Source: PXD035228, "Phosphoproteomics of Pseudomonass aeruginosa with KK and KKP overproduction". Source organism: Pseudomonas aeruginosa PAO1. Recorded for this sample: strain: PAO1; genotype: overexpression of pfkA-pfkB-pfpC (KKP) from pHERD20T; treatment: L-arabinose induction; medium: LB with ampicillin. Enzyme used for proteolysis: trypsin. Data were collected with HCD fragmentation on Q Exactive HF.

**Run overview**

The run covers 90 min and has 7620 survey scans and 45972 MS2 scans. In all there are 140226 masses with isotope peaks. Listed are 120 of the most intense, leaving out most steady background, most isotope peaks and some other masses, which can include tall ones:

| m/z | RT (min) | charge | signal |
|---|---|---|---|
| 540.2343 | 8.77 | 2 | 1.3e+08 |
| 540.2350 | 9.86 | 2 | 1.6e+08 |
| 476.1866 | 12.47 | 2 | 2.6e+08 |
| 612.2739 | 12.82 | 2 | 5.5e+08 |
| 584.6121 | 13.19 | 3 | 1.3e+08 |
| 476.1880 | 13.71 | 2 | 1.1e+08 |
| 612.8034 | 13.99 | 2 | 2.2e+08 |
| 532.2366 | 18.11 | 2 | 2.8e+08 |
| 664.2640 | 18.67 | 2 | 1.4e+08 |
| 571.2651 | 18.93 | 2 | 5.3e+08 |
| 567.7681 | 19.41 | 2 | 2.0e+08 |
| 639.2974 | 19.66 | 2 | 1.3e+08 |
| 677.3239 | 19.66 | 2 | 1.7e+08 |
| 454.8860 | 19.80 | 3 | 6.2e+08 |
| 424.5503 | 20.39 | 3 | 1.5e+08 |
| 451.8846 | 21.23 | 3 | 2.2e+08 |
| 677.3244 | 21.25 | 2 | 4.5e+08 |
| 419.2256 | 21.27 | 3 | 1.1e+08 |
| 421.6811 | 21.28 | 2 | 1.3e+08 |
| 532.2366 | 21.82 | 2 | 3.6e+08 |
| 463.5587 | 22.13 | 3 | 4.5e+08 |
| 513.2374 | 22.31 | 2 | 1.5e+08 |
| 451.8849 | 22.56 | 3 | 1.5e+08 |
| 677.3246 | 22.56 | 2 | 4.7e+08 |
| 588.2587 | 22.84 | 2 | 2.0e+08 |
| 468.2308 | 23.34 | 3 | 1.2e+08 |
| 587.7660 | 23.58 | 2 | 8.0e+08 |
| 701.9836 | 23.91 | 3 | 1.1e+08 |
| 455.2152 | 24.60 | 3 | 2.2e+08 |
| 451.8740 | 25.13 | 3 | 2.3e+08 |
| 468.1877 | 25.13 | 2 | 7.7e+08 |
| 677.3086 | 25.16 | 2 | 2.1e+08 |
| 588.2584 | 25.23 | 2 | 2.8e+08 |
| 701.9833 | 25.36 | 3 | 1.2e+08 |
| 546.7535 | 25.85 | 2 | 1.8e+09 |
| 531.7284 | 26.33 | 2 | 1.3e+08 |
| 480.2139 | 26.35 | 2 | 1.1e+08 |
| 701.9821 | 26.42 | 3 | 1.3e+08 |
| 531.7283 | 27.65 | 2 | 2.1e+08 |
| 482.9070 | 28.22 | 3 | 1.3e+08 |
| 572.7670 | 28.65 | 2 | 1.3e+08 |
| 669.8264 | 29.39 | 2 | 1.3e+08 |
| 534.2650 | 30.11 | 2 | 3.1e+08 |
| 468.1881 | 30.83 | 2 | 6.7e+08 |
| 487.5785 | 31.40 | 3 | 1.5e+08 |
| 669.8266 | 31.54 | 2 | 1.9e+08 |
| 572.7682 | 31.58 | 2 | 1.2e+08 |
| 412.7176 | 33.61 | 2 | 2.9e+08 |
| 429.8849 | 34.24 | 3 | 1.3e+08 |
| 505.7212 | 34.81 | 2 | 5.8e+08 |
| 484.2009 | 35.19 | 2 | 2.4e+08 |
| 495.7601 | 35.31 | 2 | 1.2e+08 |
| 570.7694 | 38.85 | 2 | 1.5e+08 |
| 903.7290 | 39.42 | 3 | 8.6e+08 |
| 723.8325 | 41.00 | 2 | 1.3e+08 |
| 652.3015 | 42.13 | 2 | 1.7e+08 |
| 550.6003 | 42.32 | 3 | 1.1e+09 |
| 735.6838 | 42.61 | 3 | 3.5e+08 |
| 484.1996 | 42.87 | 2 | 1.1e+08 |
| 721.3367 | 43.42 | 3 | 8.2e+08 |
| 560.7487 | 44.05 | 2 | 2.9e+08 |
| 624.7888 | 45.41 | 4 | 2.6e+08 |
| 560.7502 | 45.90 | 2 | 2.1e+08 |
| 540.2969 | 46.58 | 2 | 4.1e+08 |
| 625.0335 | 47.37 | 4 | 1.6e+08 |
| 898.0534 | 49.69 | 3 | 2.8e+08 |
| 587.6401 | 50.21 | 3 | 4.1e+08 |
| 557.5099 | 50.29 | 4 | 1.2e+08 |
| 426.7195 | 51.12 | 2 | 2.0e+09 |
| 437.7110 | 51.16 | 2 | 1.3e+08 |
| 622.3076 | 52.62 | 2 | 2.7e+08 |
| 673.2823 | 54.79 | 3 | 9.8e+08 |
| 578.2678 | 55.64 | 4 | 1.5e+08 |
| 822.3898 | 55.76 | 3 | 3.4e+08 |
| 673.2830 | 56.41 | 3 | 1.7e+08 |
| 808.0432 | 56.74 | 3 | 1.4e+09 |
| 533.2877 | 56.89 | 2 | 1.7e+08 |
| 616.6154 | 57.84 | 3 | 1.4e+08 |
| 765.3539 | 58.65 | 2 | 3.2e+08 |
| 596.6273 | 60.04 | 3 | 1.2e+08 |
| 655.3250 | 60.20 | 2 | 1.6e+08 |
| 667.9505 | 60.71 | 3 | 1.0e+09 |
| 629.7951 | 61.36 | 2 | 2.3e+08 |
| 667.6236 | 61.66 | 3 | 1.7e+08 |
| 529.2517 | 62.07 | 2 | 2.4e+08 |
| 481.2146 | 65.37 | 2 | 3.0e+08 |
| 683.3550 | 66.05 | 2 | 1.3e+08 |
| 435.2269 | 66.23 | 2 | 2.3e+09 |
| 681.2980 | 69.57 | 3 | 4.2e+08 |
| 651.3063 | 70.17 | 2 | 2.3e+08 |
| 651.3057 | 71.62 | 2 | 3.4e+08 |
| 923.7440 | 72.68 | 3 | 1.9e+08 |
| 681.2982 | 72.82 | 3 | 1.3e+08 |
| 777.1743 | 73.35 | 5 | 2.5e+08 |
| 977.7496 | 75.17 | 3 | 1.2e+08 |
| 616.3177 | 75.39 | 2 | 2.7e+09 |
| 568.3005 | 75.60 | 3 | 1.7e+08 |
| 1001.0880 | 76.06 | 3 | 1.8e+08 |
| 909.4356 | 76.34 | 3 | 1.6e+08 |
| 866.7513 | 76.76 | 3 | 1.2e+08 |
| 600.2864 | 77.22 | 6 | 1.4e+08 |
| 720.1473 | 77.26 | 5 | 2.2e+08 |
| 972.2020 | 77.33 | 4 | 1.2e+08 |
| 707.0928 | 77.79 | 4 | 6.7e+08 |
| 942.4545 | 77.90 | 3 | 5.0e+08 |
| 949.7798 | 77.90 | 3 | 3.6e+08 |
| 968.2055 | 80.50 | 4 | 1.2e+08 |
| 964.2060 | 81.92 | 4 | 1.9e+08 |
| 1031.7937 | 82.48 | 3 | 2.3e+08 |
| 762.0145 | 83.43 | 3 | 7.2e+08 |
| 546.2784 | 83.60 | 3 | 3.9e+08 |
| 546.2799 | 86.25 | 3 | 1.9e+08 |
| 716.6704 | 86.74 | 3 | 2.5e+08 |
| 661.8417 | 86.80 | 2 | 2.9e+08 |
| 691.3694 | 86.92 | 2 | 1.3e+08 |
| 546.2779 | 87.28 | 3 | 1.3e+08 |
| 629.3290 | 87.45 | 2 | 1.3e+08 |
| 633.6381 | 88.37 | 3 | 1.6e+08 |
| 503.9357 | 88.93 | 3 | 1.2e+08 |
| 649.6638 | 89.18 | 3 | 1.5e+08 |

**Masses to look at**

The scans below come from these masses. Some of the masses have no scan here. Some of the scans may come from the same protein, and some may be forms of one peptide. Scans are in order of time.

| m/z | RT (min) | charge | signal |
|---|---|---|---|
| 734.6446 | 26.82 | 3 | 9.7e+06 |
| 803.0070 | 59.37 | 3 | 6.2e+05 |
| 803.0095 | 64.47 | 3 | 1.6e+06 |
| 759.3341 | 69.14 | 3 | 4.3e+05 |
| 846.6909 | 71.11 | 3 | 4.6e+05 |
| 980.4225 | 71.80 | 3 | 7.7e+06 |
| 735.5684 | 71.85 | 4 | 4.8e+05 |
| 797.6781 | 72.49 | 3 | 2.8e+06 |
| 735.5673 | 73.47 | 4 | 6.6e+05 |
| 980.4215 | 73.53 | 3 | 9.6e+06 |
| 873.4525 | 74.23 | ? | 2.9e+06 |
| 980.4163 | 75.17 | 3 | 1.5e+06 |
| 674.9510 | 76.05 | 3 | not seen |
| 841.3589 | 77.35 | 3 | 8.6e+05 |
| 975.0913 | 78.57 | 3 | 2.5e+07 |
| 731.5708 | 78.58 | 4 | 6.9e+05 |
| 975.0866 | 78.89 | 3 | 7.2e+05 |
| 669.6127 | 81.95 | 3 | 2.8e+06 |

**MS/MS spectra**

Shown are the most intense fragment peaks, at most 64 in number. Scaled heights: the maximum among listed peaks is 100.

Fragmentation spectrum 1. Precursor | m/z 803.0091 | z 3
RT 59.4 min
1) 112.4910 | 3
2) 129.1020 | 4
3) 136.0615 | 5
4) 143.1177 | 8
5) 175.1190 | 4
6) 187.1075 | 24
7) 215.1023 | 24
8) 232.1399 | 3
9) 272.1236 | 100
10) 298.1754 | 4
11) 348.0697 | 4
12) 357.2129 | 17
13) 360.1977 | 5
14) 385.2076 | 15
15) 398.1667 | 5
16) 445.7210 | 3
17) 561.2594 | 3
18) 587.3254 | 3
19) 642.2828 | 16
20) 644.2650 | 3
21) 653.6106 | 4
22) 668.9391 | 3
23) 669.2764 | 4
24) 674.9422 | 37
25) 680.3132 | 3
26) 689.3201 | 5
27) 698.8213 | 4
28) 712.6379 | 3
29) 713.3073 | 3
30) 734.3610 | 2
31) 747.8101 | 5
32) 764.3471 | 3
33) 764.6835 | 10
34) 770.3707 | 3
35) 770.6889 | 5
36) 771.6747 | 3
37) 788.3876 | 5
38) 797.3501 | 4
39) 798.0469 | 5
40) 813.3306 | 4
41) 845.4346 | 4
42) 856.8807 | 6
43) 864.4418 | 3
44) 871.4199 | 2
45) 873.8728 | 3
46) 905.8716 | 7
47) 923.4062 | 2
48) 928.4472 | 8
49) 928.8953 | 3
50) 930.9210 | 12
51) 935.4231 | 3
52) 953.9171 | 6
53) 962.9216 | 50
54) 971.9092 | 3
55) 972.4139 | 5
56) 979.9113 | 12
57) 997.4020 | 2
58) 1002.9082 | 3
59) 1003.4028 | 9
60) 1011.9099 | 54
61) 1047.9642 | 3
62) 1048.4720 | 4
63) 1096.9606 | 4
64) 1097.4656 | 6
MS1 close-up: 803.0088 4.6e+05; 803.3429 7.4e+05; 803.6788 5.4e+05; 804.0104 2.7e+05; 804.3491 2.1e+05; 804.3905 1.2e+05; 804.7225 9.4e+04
Peptide: DVGLPDGQMGNS(+79.97)EVGHM(+15.99)NLGAGR
How sure: 99%
Fragment annotation: [(175.1190, "y1"), (187.1075, "a2"), (215.1023, "b2"), (232.1399, "y2"), (272.1236, "b3"), (357.2129, "a4"), (360.1977, "y4"), (385.2076, "b4"), (398.1667, "int(PDGQ)"), (587.3254, "y6"), (698.8213, "y14-H3PO4²⁺"), (712.6379, "y20³⁺"), (734.3610, "y7"), (747.8101, "y14²⁺"), (813.3306, "y15²⁺"), (856.8807, "y17-H3PO4²⁺"), (864.4418, "y9-CH4SO"), (871.4199, "y8"), (873.8728, "y17-CH4SO²⁺"), (905.8716, "y17²⁺"), (928.4472, "y9"), (962.9216, "y19-H3PO4²⁺"), (979.9113, "y19-CH4SO²⁺"), (1002.9082, "y19-H2O²⁺"), (1003.4028, "y19-NH3²⁺"), (1011.9099, "y19²⁺"), (1096.9606, "y21²⁺"), (1097.4656, "y21²⁺ 13C")]

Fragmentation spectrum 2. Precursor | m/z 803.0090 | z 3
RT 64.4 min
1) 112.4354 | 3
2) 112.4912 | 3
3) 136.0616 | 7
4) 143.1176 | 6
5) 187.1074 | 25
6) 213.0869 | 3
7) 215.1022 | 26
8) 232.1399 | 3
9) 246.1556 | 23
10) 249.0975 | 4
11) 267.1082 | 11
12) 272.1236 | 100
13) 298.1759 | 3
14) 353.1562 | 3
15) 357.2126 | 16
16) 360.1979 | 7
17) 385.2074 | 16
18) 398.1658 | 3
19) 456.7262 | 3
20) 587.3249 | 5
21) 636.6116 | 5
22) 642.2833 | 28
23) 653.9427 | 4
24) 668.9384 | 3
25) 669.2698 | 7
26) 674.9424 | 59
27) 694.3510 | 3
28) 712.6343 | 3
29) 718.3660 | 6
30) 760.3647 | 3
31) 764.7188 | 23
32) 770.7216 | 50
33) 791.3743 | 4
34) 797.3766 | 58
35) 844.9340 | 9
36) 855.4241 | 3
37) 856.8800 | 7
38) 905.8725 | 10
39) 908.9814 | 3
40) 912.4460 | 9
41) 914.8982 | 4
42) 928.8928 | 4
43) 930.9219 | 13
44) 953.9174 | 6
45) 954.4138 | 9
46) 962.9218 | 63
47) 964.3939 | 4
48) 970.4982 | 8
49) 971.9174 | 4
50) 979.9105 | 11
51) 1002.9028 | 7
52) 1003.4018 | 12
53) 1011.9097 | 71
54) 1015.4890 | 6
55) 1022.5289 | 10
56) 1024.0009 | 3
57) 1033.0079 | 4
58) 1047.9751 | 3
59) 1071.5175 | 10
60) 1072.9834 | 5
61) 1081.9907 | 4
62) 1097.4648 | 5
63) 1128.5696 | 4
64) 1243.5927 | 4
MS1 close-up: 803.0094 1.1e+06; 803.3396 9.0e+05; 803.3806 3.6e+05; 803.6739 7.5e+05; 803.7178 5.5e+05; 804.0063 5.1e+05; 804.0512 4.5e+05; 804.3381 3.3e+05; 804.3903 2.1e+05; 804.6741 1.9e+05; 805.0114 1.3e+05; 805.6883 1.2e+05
Same precursor as scan 1, but 5 min later. A modification may sit on another residue here, which would move the fragments between the two sites. Recurring here: that scan's b3, b4, y2, y4, y6, y17²⁺, y19²⁺ and y20³⁺.
Peptide: DVGLPDGQM(+15.99)GNS(+79.97)EVGHMNLGAGR
How sure: 90%
Fragment annotation: [(187.1074, "a2"), (213.0869, "int(PD)"), (215.1022, "b2"), (232.1399, "y2"), (272.1236, "b3"), (357.2126, "a4"), (360.1979, "y4"), (385.2074, "b4"), (398.1658, "int(PDGQ)"), (456.7262, "y9²⁺"), (587.3249, "y6"), (712.6343, "y20³⁺"), (718.3660, "y7"), (855.4241, "y8"), (856.8800, "y17-H3PO4²⁺"), (905.8725, "y17²⁺"), (912.4460, "y9"), (962.9218, "y19-H3PO4²⁺"), (979.9105, "y19-CH4SO²⁺"), (1002.9028, "y19-H2O²⁺"), (1003.4018, "y19-NH3²⁺"), (1011.9097, "y19²⁺"), (1047.9751, "y21-H3PO4²⁺")]

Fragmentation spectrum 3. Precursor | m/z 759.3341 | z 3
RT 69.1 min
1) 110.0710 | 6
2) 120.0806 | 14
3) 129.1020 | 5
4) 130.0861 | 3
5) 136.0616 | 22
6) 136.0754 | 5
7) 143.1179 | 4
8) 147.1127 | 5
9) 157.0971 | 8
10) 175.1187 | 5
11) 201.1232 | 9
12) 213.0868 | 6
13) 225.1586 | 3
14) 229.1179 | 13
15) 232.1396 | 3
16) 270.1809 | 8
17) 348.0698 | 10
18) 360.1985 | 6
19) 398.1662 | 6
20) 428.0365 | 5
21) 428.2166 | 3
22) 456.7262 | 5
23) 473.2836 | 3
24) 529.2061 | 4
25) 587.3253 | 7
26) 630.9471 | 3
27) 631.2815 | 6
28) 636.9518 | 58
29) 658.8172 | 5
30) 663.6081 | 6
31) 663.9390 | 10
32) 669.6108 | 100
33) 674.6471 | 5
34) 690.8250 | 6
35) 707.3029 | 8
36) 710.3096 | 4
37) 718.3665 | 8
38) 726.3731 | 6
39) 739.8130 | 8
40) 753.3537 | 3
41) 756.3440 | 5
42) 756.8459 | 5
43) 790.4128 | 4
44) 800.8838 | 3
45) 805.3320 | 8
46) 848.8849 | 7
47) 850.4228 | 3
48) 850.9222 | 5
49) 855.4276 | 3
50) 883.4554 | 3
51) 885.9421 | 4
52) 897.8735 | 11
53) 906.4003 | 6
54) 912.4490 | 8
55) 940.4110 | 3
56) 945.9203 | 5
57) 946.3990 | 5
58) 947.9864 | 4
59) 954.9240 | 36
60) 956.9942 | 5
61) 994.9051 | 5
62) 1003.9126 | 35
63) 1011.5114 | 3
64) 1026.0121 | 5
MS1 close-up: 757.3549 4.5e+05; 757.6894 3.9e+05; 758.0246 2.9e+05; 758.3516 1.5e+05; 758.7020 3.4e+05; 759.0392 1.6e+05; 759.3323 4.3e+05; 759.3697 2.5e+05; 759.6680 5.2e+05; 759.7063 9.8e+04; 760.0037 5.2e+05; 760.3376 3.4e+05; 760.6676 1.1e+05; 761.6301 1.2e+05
Compared with scan 2, this peptide measures about 131.02 Da lighter. Shared peaks include that scan's y2, y4, y6, y7, y8, y9 and y9²⁺.
Peptide: VGLPDGQMGNS(+79.97)EVGHMNLGAGR
How sure: 99%
Fragment annotation: [(110.0710, "immonium H"), (129.1020, "a2"), (157.0971, "b2"), (175.1187, "y1"), (232.1396, "y2"), (270.1809, "b3"), (360.1985, "y4"), (398.1662, "int(PDGQ)"), (428.2166, "y8²⁺"), (456.7262, "y9²⁺"), (473.2836, "y5"), (529.2061, "int(PDGQM)"), (587.3253, "y6"), (669.6108, "y19³⁺"), (690.8250, "y14-H3PO4²⁺"), (707.3029, "y20³⁺"), (718.3665, "y7"), (739.8130, "y14²⁺"), (756.3440, "y15-H3PO4²⁺"), (756.8459, "y15-H3PO4²⁺ 13C"), (805.3320, "y15²⁺"), (848.8849, "y17-H3PO4²⁺"), (855.4276, "y8"), (897.8735, "y17²⁺"), (906.4003, "y18-H3PO4²⁺"), (912.4490, "y9"), (954.9240, "y19-H3PO4²⁺"), (994.9051, "y19-H2O²⁺"), (1003.9126, "y19²⁺"), (1011.5114, "y10")]

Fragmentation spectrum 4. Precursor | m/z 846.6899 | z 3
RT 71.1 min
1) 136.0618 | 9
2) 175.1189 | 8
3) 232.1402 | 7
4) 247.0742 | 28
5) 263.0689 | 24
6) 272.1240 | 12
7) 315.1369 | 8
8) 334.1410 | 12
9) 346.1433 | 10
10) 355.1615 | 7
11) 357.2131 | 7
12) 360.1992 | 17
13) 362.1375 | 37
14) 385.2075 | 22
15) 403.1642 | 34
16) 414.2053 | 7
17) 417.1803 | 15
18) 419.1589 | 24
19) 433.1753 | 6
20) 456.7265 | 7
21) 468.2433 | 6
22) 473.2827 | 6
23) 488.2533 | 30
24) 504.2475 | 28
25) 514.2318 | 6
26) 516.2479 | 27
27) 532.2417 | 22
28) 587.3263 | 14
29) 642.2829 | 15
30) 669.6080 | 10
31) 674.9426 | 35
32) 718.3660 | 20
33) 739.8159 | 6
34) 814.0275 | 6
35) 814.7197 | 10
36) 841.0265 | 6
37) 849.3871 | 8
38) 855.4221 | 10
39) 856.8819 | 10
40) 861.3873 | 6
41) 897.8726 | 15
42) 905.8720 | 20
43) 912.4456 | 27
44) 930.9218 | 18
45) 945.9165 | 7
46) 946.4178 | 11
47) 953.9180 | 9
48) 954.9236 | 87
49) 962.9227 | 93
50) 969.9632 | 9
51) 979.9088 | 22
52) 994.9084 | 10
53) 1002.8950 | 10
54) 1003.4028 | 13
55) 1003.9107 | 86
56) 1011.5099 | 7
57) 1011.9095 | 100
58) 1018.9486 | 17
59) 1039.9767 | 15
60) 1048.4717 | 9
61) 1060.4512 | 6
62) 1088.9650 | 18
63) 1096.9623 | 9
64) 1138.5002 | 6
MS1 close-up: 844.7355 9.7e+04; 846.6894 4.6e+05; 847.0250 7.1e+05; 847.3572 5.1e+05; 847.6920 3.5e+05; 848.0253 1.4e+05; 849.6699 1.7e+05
Relative to scan 1, the neutral mass is about 131.04 Da heavier. Recurring here: that scan's y1, y2, y4 and y6.
Peptide: M(+15.99)DVGLPDGQMGNS(+79.97)EVGHMNLGAGR
How sure: 95%
Fragment annotation: [(175.1189, "y1"), (232.1402, "y2"), (263.0689, "b2"), (272.1240, "int(DVG)"), (334.1410, "a3"), (355.1615, "b4-CH4SO"), (360.1992, "y4"), (362.1375, "b3"), (385.2075, "int(DVGL)"), (419.1589, "b4"), (456.7265, "y9²⁺"), (468.2433, "b5-CH4SO"), (473.2827, "y5"), (504.2475, "a5"), (514.2318, "b5-H2O"), (532.2417, "b5"), (587.3263, "y6"), (718.3660, "y7"), (739.8159, "y14²⁺"), (814.0275, "prec-H3PO4³⁺"), (855.4221, "y8"), (897.8726, "y17²⁺"), (912.4456, "y9"), (954.9236, "y19-H3PO4²⁺"), (994.9084, "y19-H2O²⁺"), (1003.9107, "y19²⁺"), (1011.5099, "y10"), (1039.9767, "y21-H3PO4²⁺"), (1060.4512, "b10"), (1088.9650, "y21²⁺"), (1138.5002, "y22²⁺")]

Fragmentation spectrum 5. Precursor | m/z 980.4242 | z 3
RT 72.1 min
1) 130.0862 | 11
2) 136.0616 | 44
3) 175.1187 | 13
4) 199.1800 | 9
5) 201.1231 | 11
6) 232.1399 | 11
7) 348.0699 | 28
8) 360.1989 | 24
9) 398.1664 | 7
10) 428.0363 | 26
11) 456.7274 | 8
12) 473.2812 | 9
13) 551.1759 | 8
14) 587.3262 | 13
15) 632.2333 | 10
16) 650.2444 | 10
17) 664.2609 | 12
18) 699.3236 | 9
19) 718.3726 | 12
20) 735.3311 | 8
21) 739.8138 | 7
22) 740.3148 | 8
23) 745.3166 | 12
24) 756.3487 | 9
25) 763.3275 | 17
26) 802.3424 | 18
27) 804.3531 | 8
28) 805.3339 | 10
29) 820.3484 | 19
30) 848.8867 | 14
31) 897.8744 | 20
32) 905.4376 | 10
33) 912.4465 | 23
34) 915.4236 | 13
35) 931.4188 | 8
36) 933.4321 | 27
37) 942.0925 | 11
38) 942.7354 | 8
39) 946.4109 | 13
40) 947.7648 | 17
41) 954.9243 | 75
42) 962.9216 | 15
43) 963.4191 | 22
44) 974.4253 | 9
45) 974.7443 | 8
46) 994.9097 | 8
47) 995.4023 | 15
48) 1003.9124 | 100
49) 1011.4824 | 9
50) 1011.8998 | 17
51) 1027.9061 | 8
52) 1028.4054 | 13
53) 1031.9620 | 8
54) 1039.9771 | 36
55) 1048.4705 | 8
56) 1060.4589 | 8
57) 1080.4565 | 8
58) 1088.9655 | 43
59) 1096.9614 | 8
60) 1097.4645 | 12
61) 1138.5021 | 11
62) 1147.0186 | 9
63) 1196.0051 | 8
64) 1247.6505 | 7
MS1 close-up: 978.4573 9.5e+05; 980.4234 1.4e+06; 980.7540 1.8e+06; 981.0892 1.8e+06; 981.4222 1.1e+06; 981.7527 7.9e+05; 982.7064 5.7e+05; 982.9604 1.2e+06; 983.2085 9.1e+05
Compared with scan 4, this peptide measures about 401.20 Da heavier. The peaks in common include scan 4's y7, y9, y9²⁺, y14²⁺, y17²⁺, y19²⁺, y21²⁺ and y22²⁺. Moved by the same mass: scan 4's b2 to 664.2609 (b7 here), b3 to 763.3275 (b8 here), b4 to 820.3484 (b9 here), b5 to 933.4321 (b10 here).
Peptide: ISGSGM(+15.99)DVGLPDGQMGNS(+79.97)EVGHMNLGAGR
How sure: 99%
Fragment annotation: [(175.1187, "y1"), (201.1231, "b2"), (232.1399, "y2"), (360.1989, "y4"), (398.1664, "int(PDGQ)"), (456.7274, "y9²⁺"), (473.2812, "y5"), (587.3262, "y6"), (664.2609, "b7"), (718.3726, "y7"), (735.3311, "a8"), (739.8138, "y14²⁺"), (740.3148, "y14²⁺ 13C"), (745.3166, "b8-H2O"), (756.3487, "y15-H3PO4²⁺"), (763.3275, "b8"), (802.3424, "b9-H2O"), (805.3339, "y15²⁺"), (820.3484, "b9"), (848.8867, "y17-H3PO4²⁺"), (897.8744, "y17²⁺"), (905.4376, "a10"), (912.4465, "y9"), (915.4236, "b10-H2O"), (933.4321, "b10"), (947.7648, "prec-H3PO4³⁺"), (954.9243, "y19-H3PO4²⁺"), (974.4253, "prec-H2O³⁺"), (974.7443, "prec-NH3³⁺"), (994.9097, "y19-H2O²⁺"), (995.4023, "y19-NH3²⁺"), (1003.9124, "y19²⁺"), (1039.9771, "y21-H3PO4²⁺"), (1060.4589, "y20²⁺"), (1080.4565, "y21-NH3²⁺"), (1088.9655, "y21²⁺"), (1138.5021, "y22²⁺"), (1147.0186, "y23-H3PO4²⁺"), (1196.0051, "y23²⁺")]

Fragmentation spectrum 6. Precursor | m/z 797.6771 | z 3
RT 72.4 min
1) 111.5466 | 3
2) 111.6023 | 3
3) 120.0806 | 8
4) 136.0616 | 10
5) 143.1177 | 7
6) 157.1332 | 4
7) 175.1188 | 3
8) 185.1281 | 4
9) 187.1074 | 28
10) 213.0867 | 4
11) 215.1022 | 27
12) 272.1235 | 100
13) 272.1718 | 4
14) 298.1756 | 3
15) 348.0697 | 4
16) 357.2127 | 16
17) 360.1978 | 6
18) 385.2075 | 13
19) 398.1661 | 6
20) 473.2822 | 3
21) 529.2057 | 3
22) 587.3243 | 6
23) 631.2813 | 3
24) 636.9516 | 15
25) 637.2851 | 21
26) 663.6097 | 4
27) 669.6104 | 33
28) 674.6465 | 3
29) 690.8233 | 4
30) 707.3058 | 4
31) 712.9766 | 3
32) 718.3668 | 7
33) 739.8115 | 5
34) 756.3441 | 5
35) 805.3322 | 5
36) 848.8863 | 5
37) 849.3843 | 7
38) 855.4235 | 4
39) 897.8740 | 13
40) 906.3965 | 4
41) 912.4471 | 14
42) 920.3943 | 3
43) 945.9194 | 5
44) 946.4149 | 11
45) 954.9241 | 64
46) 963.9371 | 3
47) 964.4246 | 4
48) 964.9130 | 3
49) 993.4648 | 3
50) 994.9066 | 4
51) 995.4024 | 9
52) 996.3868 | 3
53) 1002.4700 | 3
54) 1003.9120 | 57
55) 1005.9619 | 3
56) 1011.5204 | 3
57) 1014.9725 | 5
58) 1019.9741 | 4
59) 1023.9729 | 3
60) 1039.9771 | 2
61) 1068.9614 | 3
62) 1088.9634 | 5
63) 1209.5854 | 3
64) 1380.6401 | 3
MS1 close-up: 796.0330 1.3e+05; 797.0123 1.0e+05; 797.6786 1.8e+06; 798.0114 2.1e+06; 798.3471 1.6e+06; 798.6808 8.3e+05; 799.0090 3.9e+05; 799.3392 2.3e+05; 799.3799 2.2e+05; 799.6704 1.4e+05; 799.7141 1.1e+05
Relative to scan 2, the neutral mass is about 16.00 Da lighter. Recurring here: that scan's b2, b3, b4, y4, y6, y7, y8 and y9. Moved by the same mass, divided by the ion's charge: scan 2's y17²⁺ to 897.8740, y19²⁺ to 1003.9120, y20³⁺ to 707.3058.
Peptide: DVGLPDGQMGNS(+79.97)EVGHMNLGAGR
How sure: 99%
Fragment annotation: [(175.1188, "y1"), (187.1074, "a2"), (213.0867, "int(PD)"), (215.1022, "b2"), (272.1235, "b3"), (357.2127, "a4"), (360.1978, "y4"), (385.2075, "b4"), (398.1661, "int(PDGQ)"), (473.2822, "y5"), (529.2057, "int(PDGQM)"), (587.3243, "y6"), (690.8233, "y14-H3PO4²⁺"), (707.3058, "y20³⁺"), (718.3668, "y7"), (739.8115, "y14²⁺"), (756.3441, "y15-H3PO4²⁺"), (805.3322, "y15²⁺"), (848.8863, "y17-H3PO4²⁺"), (849.3843, "y17-H3PO4²⁺ 13C"), (855.4235, "y8"), (897.8740, "y17²⁺"), (906.3965, "y18-H3PO4²⁺"), (912.4471, "y9"), (954.9241, "y19-H3PO4²⁺"), (994.9066, "y19-H2O²⁺"), (995.4024, "y19-NH3²⁺"), (1003.9120, "y19²⁺"), (1011.5204, "y10"), (1039.9771, "y21-H3PO4²⁺"), (1088.9634, "y21²⁺"), (1209.5854, "y12-H3PO4"), (1380.6401, "y14-H3PO4")]

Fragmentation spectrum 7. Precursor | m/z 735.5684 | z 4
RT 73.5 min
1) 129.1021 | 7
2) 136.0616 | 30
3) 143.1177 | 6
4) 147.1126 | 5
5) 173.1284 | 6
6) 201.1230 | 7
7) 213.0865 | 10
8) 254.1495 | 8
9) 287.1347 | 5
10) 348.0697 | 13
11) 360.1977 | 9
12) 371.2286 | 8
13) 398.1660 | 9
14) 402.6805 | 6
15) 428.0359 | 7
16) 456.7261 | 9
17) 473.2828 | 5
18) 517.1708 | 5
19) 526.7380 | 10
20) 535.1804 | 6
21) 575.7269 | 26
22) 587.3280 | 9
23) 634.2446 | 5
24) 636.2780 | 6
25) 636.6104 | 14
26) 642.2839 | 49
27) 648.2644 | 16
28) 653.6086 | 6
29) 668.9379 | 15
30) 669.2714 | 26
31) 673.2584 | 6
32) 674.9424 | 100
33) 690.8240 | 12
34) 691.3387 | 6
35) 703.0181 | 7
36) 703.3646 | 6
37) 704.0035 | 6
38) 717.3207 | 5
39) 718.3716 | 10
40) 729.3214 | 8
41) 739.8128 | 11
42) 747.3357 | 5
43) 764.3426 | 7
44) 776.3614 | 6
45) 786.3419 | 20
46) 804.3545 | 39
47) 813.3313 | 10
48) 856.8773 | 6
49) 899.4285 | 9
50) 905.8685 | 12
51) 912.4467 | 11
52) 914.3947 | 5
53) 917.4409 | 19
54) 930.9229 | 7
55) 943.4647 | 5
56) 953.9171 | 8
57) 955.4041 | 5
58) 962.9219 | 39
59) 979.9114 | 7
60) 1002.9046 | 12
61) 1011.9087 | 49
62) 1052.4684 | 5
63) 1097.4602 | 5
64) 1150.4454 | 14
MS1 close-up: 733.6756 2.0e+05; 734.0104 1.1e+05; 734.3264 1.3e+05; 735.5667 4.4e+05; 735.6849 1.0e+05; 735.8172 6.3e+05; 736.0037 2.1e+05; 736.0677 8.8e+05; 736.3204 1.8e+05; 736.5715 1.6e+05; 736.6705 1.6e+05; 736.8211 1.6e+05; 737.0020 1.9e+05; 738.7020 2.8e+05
Same neutral mass as scan 5, at another charge. A modification may sit on another residue here, which would move the fragments between the two sites. Shared peaks include that scan's b2, y4, y5, y6, y7, y9, y9²⁺ and y14²⁺.
Peptide: ISGSGMDVGLPDGQM(+15.99)GNS(+79.97)EVGHMNLGAGR
How sure: 99%
Fragment annotation: [(173.1284, "a2"), (201.1230, "b2"), (213.0865, "int(PD)"), (360.1977, "y4"), (398.1660, "int(PDGQ)"), (456.7261, "y9²⁺"), (473.2828, "y5"), (587.3280, "y6"), (648.2644, "b7"), (674.9424, "y19³⁺"), (690.8240, "y14-H3PO4²⁺"), (718.3716, "y7"), (729.3214, "b8-H2O"), (739.8128, "y14²⁺"), (747.3357, "b8"), (764.3426, "y15-H3PO4²⁺"), (776.3614, "a9"), (786.3419, "b9-H2O"), (804.3545, "b9"), (813.3313, "y15²⁺"), (856.8773, "y17-H3PO4²⁺"), (899.4285, "b10-H2O"), (905.8685, "y17²⁺"), (912.4467, "y9"), (914.3947, "y18-H3PO4²⁺"), (917.4409, "b10"), (962.9219, "y19-H3PO4²⁺"), (979.9114, "y19-CH4SO²⁺"), (1002.9046, "y19-H2O²⁺"), (1011.9087, "y19²⁺")]

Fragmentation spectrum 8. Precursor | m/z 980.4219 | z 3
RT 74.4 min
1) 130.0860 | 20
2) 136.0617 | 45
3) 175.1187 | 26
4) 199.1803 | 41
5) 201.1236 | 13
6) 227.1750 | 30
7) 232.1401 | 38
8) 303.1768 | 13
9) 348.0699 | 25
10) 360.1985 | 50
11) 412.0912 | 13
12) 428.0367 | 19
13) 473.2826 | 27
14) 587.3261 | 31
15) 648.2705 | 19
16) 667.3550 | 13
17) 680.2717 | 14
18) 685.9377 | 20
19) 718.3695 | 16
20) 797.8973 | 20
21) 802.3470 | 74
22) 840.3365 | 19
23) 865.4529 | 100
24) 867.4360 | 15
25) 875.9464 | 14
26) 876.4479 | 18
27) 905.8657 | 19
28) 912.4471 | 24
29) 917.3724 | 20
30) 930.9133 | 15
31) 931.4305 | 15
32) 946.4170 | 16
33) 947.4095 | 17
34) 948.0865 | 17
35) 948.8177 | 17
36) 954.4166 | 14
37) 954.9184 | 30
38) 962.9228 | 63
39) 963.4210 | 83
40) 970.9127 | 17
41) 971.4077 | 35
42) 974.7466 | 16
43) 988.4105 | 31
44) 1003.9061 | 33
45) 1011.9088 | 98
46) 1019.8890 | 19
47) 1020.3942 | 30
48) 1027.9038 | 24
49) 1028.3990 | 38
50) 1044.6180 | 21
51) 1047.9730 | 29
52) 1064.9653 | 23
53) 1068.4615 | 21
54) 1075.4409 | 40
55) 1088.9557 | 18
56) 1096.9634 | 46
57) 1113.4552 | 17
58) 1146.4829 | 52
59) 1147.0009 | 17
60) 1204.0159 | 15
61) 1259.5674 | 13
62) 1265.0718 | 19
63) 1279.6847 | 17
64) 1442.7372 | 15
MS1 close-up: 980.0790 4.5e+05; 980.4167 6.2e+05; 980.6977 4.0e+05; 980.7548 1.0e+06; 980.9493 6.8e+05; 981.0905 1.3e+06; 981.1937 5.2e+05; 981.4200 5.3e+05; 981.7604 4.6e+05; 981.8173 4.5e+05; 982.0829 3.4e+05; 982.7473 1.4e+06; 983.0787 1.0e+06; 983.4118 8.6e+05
Same neutral mass as scan 7, at another charge. Recurring here: that scan's b7, y4, y5, y6, y7, y9, y17²⁺ and y19²⁺.
Peptide: ISGSGMDVGLPDGQM(+15.99)GNS(+79.97)EVGHMNLGAGR
How sure: 99%
Fragment annotation: [(175.1187, "y1"), (201.1236, "b2"), (232.1401, "y2"), (303.1768, "y3"), (360.1985, "y4"), (473.2826, "y5"), (587.3261, "y6"), (648.2705, "b7"), (718.3695, "y7"), (905.8657, "y17²⁺"), (912.4471, "y9"), (962.9228, "y19-H3PO4²⁺"), (963.4210, "y19-H3PO4²⁺ 13C"), (974.7466, "prec-NH3³⁺"), (1011.9088, "y19²⁺"), (1047.9730, "y21-H3PO4²⁺"), (1064.9653, "y21-CH4SO²⁺"), (1068.4615, "y20²⁺"), (1096.9634, "y21²⁺"), (1204.0159, "y23²⁺")]

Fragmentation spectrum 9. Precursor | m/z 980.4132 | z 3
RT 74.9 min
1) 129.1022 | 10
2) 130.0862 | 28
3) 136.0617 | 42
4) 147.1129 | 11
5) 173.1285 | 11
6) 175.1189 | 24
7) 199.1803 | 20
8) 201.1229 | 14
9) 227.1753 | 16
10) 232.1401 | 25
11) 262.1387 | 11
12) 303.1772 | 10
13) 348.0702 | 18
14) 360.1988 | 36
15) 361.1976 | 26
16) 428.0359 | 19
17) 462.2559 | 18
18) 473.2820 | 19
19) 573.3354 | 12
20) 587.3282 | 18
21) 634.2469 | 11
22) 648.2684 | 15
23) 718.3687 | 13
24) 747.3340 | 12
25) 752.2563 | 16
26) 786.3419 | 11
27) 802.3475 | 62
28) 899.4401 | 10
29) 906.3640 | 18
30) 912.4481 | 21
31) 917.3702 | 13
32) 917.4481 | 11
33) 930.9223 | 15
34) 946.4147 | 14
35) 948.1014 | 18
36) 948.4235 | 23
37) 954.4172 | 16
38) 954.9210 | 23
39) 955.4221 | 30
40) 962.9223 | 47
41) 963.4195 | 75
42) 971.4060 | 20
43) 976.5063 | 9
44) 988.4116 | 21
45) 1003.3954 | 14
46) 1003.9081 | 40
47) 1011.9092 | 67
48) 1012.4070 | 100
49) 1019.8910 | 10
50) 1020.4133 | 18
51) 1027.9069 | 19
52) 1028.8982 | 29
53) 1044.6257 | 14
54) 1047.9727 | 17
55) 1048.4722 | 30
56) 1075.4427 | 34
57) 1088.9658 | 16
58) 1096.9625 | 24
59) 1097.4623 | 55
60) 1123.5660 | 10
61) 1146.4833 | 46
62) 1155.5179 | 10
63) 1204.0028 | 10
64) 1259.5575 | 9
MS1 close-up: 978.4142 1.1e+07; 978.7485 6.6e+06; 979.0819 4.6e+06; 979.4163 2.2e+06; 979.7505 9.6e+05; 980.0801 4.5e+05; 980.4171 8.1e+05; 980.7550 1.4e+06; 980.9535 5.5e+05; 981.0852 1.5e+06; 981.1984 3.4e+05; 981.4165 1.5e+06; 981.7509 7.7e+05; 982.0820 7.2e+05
The same precursor as scan 8. Recurring here: scan 8's y4, y5, y6, y7, y9, y19²⁺, y21²⁺ and y23²⁺.
Peptide: ISGSGMDVGLPDGQM(+15.99)GNS(+79.97)EVGHMNLGAGR
How sure: 90%
Fragment annotation: [(173.1285, "a2"), (175.1189, "y1"), (201.1229, "b2"), (232.1401, "y2"), (303.1772, "y3"), (360.1988, "y4"), (473.2820, "y5"), (587.3282, "y6"), (648.2684, "b7"), (718.3687, "y7"), (747.3340, "b8"), (786.3419, "b9-H2O"), (912.4481, "y9"), (917.4481, "b10"), (962.9223, "y19-H3PO4²⁺"), (963.4195, "y19-H3PO4²⁺ 13C"), (1003.3954, "y19-NH3²⁺"), (1011.9092, "y19²⁺"), (1012.4070, "y19²⁺ 13C"), (1047.9727, "y21-H3PO4²⁺"), (1048.4722, "y21-H3PO4²⁺ 13C"), (1096.9625, "y21²⁺"), (1097.4623, "y21²⁺ 13C"), (1204.0028, "y23²⁺")]

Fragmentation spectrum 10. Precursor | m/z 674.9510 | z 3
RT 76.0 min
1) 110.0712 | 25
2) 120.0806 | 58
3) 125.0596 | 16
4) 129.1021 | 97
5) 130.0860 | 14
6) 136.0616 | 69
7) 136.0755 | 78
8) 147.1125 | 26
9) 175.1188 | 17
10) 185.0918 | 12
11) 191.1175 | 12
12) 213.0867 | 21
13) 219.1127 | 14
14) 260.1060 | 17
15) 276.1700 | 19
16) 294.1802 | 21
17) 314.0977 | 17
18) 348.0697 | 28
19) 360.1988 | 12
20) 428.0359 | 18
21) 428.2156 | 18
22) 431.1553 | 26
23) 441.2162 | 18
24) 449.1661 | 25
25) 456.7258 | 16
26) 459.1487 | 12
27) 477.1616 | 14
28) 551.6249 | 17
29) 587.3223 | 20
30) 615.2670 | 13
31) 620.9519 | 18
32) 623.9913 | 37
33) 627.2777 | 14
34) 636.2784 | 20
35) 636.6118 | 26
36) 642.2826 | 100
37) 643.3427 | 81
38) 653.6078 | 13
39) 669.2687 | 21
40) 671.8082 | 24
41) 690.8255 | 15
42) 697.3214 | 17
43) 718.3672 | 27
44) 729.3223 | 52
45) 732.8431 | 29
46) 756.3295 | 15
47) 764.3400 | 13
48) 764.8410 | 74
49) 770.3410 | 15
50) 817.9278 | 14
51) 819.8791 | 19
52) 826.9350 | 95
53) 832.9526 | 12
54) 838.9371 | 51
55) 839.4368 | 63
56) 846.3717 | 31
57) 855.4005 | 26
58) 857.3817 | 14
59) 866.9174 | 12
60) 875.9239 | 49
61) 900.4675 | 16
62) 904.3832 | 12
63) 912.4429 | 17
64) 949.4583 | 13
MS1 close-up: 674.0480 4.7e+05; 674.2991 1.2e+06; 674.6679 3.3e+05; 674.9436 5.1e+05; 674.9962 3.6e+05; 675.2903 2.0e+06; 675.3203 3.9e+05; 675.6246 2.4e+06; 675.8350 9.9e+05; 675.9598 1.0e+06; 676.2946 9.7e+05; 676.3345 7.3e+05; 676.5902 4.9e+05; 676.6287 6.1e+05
Compared with scan 2, this peptide measures about 384.17 Da lighter. The peaks in common include that scan's y4, y6, y7, y9 and y9²⁺.
Peptide: PDGQM(+15.99)GNS(+79.97)EVGHMNLGAGR
How sure: 95%
Fragment annotation: [(110.0712, "immonium H"), (175.1188, "y1"), (185.0918, "a2"), (213.0867, "b2"), (360.1988, "y4"), (428.2156, "y8²⁺"), (456.7258, "y9²⁺"), (587.3223, "y6"), (642.2826, "prec-H3PO4³⁺"), (653.6078, "prec-CH4SO³⁺"), (669.2687, "prec-NH3³⁺"), (690.8255, "y14-H3PO4²⁺"), (718.3672, "y7"), (764.3400, "y15-H3PO4²⁺"), (912.4429, "y9")]

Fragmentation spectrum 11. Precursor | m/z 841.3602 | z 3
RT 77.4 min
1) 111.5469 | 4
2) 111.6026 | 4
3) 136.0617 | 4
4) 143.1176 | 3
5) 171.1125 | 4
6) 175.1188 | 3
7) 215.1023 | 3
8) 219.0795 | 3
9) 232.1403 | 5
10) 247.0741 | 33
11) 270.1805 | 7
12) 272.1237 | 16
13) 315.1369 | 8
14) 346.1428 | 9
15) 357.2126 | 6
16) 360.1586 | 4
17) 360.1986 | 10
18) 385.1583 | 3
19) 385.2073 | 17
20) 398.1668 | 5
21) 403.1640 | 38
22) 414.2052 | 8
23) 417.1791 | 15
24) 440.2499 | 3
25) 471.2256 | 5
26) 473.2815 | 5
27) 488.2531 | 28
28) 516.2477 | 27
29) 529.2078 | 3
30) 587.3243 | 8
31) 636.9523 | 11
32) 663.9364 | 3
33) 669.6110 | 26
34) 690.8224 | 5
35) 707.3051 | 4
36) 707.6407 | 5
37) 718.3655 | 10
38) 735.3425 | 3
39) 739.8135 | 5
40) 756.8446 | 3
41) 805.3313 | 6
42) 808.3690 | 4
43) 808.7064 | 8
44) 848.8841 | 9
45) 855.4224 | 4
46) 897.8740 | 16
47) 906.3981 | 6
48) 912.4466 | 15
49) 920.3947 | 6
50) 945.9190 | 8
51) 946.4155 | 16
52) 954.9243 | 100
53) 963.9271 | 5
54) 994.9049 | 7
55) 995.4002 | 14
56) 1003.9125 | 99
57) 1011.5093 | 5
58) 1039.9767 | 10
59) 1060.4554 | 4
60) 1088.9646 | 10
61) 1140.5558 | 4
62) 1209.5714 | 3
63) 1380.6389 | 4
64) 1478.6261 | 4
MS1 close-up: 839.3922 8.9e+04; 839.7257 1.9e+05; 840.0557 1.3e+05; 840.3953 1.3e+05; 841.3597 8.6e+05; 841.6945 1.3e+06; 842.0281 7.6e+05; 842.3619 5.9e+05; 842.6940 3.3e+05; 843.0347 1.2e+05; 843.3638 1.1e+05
Relative to scan 4, this peptide measures about 15.99 Da lighter. Recurring here: scan 4's y7, y8, y9, y10, y14²⁺, y17²⁺, y19²⁺ and y21²⁺. Moved by the same mass: scan 4's b2 to 247.0741, b3 to 346.1428, b4 to 403.1640, b5 to 516.2477.
Peptide: MDVGLPDGQMGNS(+79.97)EVGHMNLGAGR
How sure: 99%
Fragment annotation: [(143.1176, "int(GL-CO)"), (171.1125, "int(GL)"), (175.1188, "y1"), (215.1023, "int(DV)"), (219.0795, "a2"), (232.1403, "y2"), (247.0741, "b2"), (270.1805, "int(VGL)"), (272.1237, "int(DVG)"), (346.1428, "b3"), (360.1986, "y4"), (385.2073, "int(DVGL)"), (398.1668, "int(PDGQ)"), (403.1640, "b4"), (473.2815, "y5"), (488.2531, "a5"), (516.2477, "b5"), (529.2078, "int(PDGQM)"), (587.3243, "y6"), (690.8224, "y14-H3PO4²⁺"), (718.3655, "y7"), (739.8135, "y14²⁺"), (805.3313, "y15²⁺"), (808.7064, "prec-H3PO4³⁺"), (848.8841, "y17-H3PO4²⁺"), (855.4224, "y8"), (897.8740, "y17²⁺"), (906.3981, "y18-H3PO4²⁺"), (912.4466, "y9"), (954.9243, "y19-H3PO4²⁺"), (994.9049, "y19-H2O²⁺"), (995.4002, "y19-NH3²⁺"), (1003.9125, "y19²⁺"), (1011.5093, "y10"), (1039.9767, "y21-H3PO4²⁺"), (1060.4554, "y20²⁺"), (1088.9646, "y21²⁺"), (1140.5558, "y11"), (1209.5714, "y12-H3PO4"), (1380.6389, "y14-H3PO4"), (1478.6261, "y14")]

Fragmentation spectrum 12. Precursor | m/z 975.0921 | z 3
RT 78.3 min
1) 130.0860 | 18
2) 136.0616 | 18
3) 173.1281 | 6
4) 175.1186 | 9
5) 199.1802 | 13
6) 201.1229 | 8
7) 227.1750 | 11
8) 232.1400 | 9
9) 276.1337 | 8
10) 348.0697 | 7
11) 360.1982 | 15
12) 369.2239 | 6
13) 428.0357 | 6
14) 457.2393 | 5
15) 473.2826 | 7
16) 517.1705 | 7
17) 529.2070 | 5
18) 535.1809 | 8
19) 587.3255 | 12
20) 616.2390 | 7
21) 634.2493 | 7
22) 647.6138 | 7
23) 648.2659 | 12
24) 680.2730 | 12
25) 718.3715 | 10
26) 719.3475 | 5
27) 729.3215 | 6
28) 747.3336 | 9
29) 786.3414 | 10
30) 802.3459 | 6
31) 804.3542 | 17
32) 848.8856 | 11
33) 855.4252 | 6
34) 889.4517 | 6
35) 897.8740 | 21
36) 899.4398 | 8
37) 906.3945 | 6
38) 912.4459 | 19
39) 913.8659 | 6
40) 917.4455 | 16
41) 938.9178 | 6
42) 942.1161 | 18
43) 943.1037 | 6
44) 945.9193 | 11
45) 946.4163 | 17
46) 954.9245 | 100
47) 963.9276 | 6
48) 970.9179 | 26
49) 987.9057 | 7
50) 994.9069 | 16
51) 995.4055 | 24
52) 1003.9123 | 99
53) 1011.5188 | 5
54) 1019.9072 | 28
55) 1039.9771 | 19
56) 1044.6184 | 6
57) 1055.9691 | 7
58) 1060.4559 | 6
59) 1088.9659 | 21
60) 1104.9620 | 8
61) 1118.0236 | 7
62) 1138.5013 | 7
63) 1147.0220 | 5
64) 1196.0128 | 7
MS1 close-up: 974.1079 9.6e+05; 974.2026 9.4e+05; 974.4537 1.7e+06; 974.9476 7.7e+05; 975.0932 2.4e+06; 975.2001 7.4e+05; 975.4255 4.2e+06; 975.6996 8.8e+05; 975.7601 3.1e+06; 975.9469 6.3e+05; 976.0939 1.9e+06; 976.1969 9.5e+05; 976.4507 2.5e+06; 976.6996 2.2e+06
Against scan 9, this peptide measures about 15.96 Da lighter. The peaks in common include that scan's b10, y1, y2, y4, y5, y6, y7 and y9. Shifted by that mass, divided by the ion's charge: that scan's y19²⁺ to 1003.9123, y21²⁺ to 1088.9659, y23²⁺ to 1196.0128.
Peptide: ISGSGMDVGLPDGQMGNS(+79.97)EVGHMNLGAGR
How sure: 99%
Fragment annotation: [(173.1281, "a2"), (175.1186, "y1"), (201.1229, "b2"), (232.1400, "y2"), (360.1982, "y4"), (473.2826, "y5"), (529.2070, "int(PDGQM)"), (587.3255, "y6"), (648.2659, "b7"), (718.3715, "y7"), (729.3215, "b8-H2O"), (747.3336, "b8"), (786.3414, "b9-H2O"), (804.3542, "b9"), (848.8856, "y17-H3PO4²⁺"), (855.4252, "y8"), (897.8740, "y17²⁺"), (906.3945, "y18-H3PO4²⁺"), (912.4459, "y9"), (917.4455, "b10"), (954.9245, "y19-H3PO4²⁺"), (994.9069, "y19-H2O²⁺"), (995.4055, "y19-NH3²⁺"), (1003.9123, "y19²⁺"), (1011.5188, "y10"), (1039.9771, "y21-H3PO4²⁺"), (1060.4559, "y20²⁺"), (1088.9659, "y21²⁺"), (1138.5013, "y22²⁺"), (1147.0220, "y23-H3PO4²⁺"), (1196.0128, "y23²⁺")]

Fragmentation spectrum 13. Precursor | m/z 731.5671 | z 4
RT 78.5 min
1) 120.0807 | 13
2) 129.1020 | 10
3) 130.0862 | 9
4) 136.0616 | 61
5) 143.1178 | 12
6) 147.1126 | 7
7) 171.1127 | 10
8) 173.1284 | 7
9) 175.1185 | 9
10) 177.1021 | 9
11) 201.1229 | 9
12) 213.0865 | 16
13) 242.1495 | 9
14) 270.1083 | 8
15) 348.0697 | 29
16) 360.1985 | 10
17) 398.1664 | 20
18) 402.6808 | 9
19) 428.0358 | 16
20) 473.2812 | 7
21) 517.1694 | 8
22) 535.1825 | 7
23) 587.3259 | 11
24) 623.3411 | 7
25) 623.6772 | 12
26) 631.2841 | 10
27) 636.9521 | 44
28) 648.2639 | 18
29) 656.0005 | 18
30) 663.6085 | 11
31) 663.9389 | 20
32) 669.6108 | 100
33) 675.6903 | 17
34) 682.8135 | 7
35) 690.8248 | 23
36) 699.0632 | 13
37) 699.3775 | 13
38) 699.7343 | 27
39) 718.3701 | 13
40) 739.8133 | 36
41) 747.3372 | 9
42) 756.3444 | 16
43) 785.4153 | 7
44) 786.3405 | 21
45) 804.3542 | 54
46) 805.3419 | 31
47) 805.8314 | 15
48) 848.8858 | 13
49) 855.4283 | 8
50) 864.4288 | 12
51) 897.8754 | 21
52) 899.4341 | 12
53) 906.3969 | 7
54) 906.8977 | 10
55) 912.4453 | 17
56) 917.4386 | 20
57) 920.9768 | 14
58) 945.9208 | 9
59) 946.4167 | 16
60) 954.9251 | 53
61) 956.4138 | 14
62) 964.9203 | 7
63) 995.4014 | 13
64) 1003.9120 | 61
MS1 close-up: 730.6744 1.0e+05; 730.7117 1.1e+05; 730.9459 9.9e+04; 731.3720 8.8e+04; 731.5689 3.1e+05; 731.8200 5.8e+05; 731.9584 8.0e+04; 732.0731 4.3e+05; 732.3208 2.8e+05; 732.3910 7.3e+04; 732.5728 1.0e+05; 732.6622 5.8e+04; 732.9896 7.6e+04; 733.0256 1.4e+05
Same neutral mass as scan 12, in a different charge state and at about the same time. Shared peaks include that scan's y4, y5, y6, y7, y8, y9, y17²⁺ and y19²⁺.
Peptide: ISGSGMDVGLPDGQMGNS(+79.97)EVGHMNLGAGR
How sure: 99%
Fragment annotation: [(143.1178, "int(GL-CO)"), (171.1127, "int(GL)"), (173.1284, "a2"), (175.1185, "y1"), (201.1229, "b2"), (213.0865, "int(PD)"), (242.1495, "int(LGA)"), (270.1083, "int(PDG)"), (360.1985, "y4"), (398.1664, "int(PDGQ)"), (473.2812, "y5"), (587.3259, "y6"), (648.2639, "b7"), (669.6108, "y19³⁺"), (690.8248, "y14-H3PO4²⁺"), (718.3701, "y7"), (739.8133, "y14²⁺"), (747.3372, "b8"), (756.3444, "y15-H3PO4²⁺"), (786.3405, "b9-H2O"), (804.3542, "b9"), (848.8858, "y17-H3PO4²⁺"), (855.4283, "y8"), (897.8754, "y17²⁺"), (899.4341, "b10-H2O"), (906.3969, "y18-H3PO4²⁺"), (906.8977, "y18-H3PO4²⁺ 13C"), (912.4453, "y9"), (917.4386, "b10"), (954.9251, "y19-H3PO4²⁺"), (995.4014, "y19-NH3²⁺"), (1003.9120, "y19²⁺")]

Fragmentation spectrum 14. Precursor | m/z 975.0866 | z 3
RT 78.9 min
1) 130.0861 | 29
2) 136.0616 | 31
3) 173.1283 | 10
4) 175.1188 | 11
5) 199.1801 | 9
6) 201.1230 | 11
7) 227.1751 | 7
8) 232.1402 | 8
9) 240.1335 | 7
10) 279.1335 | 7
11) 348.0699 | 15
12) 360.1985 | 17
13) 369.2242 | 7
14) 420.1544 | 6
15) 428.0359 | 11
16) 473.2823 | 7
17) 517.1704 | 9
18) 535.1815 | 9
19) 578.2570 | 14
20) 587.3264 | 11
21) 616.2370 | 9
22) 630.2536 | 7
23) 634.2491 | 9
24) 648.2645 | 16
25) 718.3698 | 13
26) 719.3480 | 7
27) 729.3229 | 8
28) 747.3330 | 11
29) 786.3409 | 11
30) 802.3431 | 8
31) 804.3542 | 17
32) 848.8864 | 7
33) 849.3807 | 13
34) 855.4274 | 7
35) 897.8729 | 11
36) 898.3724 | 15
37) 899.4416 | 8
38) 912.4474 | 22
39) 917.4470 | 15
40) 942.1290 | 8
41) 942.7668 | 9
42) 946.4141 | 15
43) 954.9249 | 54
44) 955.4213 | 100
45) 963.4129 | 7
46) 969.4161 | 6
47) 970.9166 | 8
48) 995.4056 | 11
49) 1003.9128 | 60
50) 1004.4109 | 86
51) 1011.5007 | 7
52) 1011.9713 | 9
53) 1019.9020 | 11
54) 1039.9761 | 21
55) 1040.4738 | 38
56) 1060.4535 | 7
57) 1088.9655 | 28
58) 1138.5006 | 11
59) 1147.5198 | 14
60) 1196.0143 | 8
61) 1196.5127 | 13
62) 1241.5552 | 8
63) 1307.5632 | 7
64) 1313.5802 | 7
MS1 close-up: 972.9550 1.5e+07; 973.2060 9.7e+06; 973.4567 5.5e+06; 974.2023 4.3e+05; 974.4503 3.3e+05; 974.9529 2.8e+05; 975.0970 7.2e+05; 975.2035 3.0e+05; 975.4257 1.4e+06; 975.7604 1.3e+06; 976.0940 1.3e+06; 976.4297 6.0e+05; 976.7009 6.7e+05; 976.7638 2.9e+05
The same neutral mass as scan 13, at another charge and at about the same time. Shared peaks include that scan's y4, y5, y6, y7, y8, y9, y17²⁺ and y19²⁺.
Peptide: ISGSGMDVGLPDGQMGNS(+79.97)EVGHMNLGAGR
How sure: 99%
Fragment annotation: [(173.1283, "a2"), (175.1188, "y1"), (201.1230, "b2"), (232.1402, "y2"), (240.1335, "b3-H2O"), (360.1985, "y4"), (473.2823, "y5"), (587.3264, "y6"), (630.2536, "b7-H2O"), (648.2645, "b7"), (718.3698, "y7"), (729.3229, "b8-H2O"), (747.3330, "b8"), (786.3409, "b9-H2O"), (804.3542, "b9"), (848.8864, "y17-H3PO4²⁺"), (849.3807, "y17-H3PO4²⁺ 13C"), (855.4274, "y8"), (897.8729, "y17²⁺"), (898.3724, "y17²⁺ 13C"), (912.4474, "y9"), (917.4470, "b10"), (954.9249, "y19-H3PO4²⁺"), (955.4213, "y19-H3PO4²⁺ 13C"), (969.4161, "prec-NH3³⁺"), (995.4056, "y19-NH3²⁺"), (1003.9128, "y19²⁺"), (1004.4109, "y19²⁺ 13C"), (1039.9761, "y21-H3PO4²⁺"), (1040.4738, "y21-H3PO4²⁺ 13C"), (1060.4535, "y20²⁺"), (1088.9655, "y21²⁺"), (1138.5006, "y22²⁺"), (1196.0143, "y23²⁺"), (1196.5127, "y23²⁺ 13C"), (1307.5632, "y12")]

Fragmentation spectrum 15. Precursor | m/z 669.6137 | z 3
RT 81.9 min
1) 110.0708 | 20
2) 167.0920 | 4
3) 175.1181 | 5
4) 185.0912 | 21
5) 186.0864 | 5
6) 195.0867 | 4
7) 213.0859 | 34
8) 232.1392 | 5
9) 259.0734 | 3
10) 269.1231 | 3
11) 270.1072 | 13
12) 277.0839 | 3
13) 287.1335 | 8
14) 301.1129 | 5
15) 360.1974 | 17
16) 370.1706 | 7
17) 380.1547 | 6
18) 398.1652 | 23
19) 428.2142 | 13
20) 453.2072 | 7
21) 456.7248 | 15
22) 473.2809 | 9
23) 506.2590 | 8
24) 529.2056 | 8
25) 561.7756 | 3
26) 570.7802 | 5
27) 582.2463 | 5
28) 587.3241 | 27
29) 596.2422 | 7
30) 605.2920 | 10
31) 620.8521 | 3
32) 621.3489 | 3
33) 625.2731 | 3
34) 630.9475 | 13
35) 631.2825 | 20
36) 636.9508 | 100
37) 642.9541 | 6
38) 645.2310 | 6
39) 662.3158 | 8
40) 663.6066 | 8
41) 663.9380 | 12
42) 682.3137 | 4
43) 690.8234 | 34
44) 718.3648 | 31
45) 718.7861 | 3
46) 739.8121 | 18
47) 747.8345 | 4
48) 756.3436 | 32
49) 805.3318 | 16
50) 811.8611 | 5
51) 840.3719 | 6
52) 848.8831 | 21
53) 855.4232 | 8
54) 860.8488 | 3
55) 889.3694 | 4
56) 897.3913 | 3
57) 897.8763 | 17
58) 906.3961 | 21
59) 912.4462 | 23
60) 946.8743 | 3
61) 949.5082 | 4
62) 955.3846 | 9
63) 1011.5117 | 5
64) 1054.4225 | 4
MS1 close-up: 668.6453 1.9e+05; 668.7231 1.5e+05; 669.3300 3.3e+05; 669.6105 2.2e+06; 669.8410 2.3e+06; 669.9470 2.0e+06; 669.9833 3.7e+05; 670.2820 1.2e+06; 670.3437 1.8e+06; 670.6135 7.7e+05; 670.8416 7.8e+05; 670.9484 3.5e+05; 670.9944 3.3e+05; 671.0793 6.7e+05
Compared with scan 10, this peptide measures about 16.01 Da lighter. The peaks in common include scan 10's b2, y1, y4, y6, y7, y8²⁺, y9 and y9²⁺.
Peptide: PDGQMGNS(+79.97)EVGHMNLGAGR
How sure: 99%
Fragment annotation: [(110.0708, "immonium H"), (167.0920, "int(GH-CO)"), (175.1181, "y1"), (185.0912, "a2"), (186.0864, "int(GQ)"), (195.0867, "int(GH)"), (213.0859, "b2"), (232.1392, "y2"), (270.1072, "b3"), (301.1129, "int(DGQ)"), (360.1974, "y4"), (370.1706, "a4"), (380.1547, "b4-H2O"), (398.1652, "b4"), (428.2142, "y8²⁺"), (456.7248, "y9²⁺"), (473.2809, "y5"), (506.2590, "y10²⁺"), (529.2056, "b5"), (561.7756, "y11-H2O²⁺"), (570.7802, "y11²⁺"), (587.3241, "y6"), (596.2422, "b12-H3PO4²⁺"), (605.2920, "y12-H3PO4²⁺"), (636.9508, "prec-H3PO4³⁺"), (645.2310, "b12²⁺"), (662.3158, "y13-H3PO4²⁺"), (663.6066, "prec-H2O³⁺"), (663.9380, "prec-NH3³⁺"), (690.8234, "y14-H3PO4²⁺"), (718.3648, "y7"), (718.7861, "b14-H3PO4²⁺"), (739.8121, "y14²⁺"), (756.3436, "y15-H3PO4²⁺"), (805.3318, "y15²⁺"), (848.8831, "y17-H3PO4²⁺"), (855.4232, "y8"), (860.8488, "y16-NH3²⁺"), (897.8763, "y17²⁺"), (906.3961, "y18-H3PO4²⁺"), (912.4462, "y9"), (946.8743, "y18-NH3²⁺"), (955.3846, "y18²⁺"), (1011.5117, "y10"), (1054.4225, "b11-H3PO4")]

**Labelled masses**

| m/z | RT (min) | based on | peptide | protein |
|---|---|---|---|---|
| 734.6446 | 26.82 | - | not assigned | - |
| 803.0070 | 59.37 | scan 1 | DVGLPDGQMGNS(+79.97)EVGHM(+15.99)NLGAGR | gpmI |
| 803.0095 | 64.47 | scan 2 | DVGLPDGQM(+15.99)GNS(+79.97)EVGHMNLGAGR | gpmI |
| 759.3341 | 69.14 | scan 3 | VGLPDGQMGNS(+79.97)EVGHMNLGAGR | gpmI |
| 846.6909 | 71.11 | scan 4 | M(+15.99)DVGLPDGQMGNS(+79.97)EVGHMNLGAGR | gpmI |
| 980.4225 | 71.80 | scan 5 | ISGSGM(+15.99)DVGLPDGQMGNS(+79.97)EVGHMNLGAGR | gpmI |
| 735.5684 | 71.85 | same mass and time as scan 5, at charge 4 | ISGSGM(+15.99)DVGLPDGQMGNS(+79.97)EVGHMNLGAGR | gpmI |
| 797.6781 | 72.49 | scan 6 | DVGLPDGQMGNS(+79.97)EVGHMNLGAGR | gpmI |
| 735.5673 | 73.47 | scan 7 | ISGSGMDVGLPDGQM(+15.99)GNS(+79.97)EVGHMNLGAGR | gpmI |
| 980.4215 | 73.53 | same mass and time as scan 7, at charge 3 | ISGSGMDVGLPDGQM(+15.99)GNS(+79.97)EVGHMNLGAGR | gpmI |
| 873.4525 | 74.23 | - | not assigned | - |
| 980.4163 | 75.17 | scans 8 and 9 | ISGSGMDVGLPDGQM(+15.99)GNS(+79.97)EVGHMNLGAGR | gpmI |
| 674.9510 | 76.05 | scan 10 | PDGQM(+15.99)GNS(+79.97)EVGHMNLGAGR | gpmI |
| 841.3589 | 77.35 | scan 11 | MDVGLPDGQMGNS(+79.97)EVGHMNLGAGR | gpmI |
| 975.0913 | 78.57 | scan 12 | ISGSGMDVGLPDGQMGNS(+79.97)EVGHMNLGAGR | gpmI |
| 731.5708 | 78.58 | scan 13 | ISGSGMDVGLPDGQMGNS(+79.97)EVGHMNLGAGR | gpmI |
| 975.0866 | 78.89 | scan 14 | ISGSGMDVGLPDGQMGNS(+79.97)EVGHMNLGAGR | gpmI |
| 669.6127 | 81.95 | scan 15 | PDGQMGNS(+79.97)EVGHMNLGAGR | gpmI |

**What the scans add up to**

- Scans 1, 2, 3, 4, 5, 6, 7, 8, 9, 10, 11, 12, 13, 14 and 15: 5 peptides of 2,3-bisphosphoglycerate-independent phosphoglycerate mutase (gpmI, Q9HU53). These scans cover residues 47-75 of its 515 residues.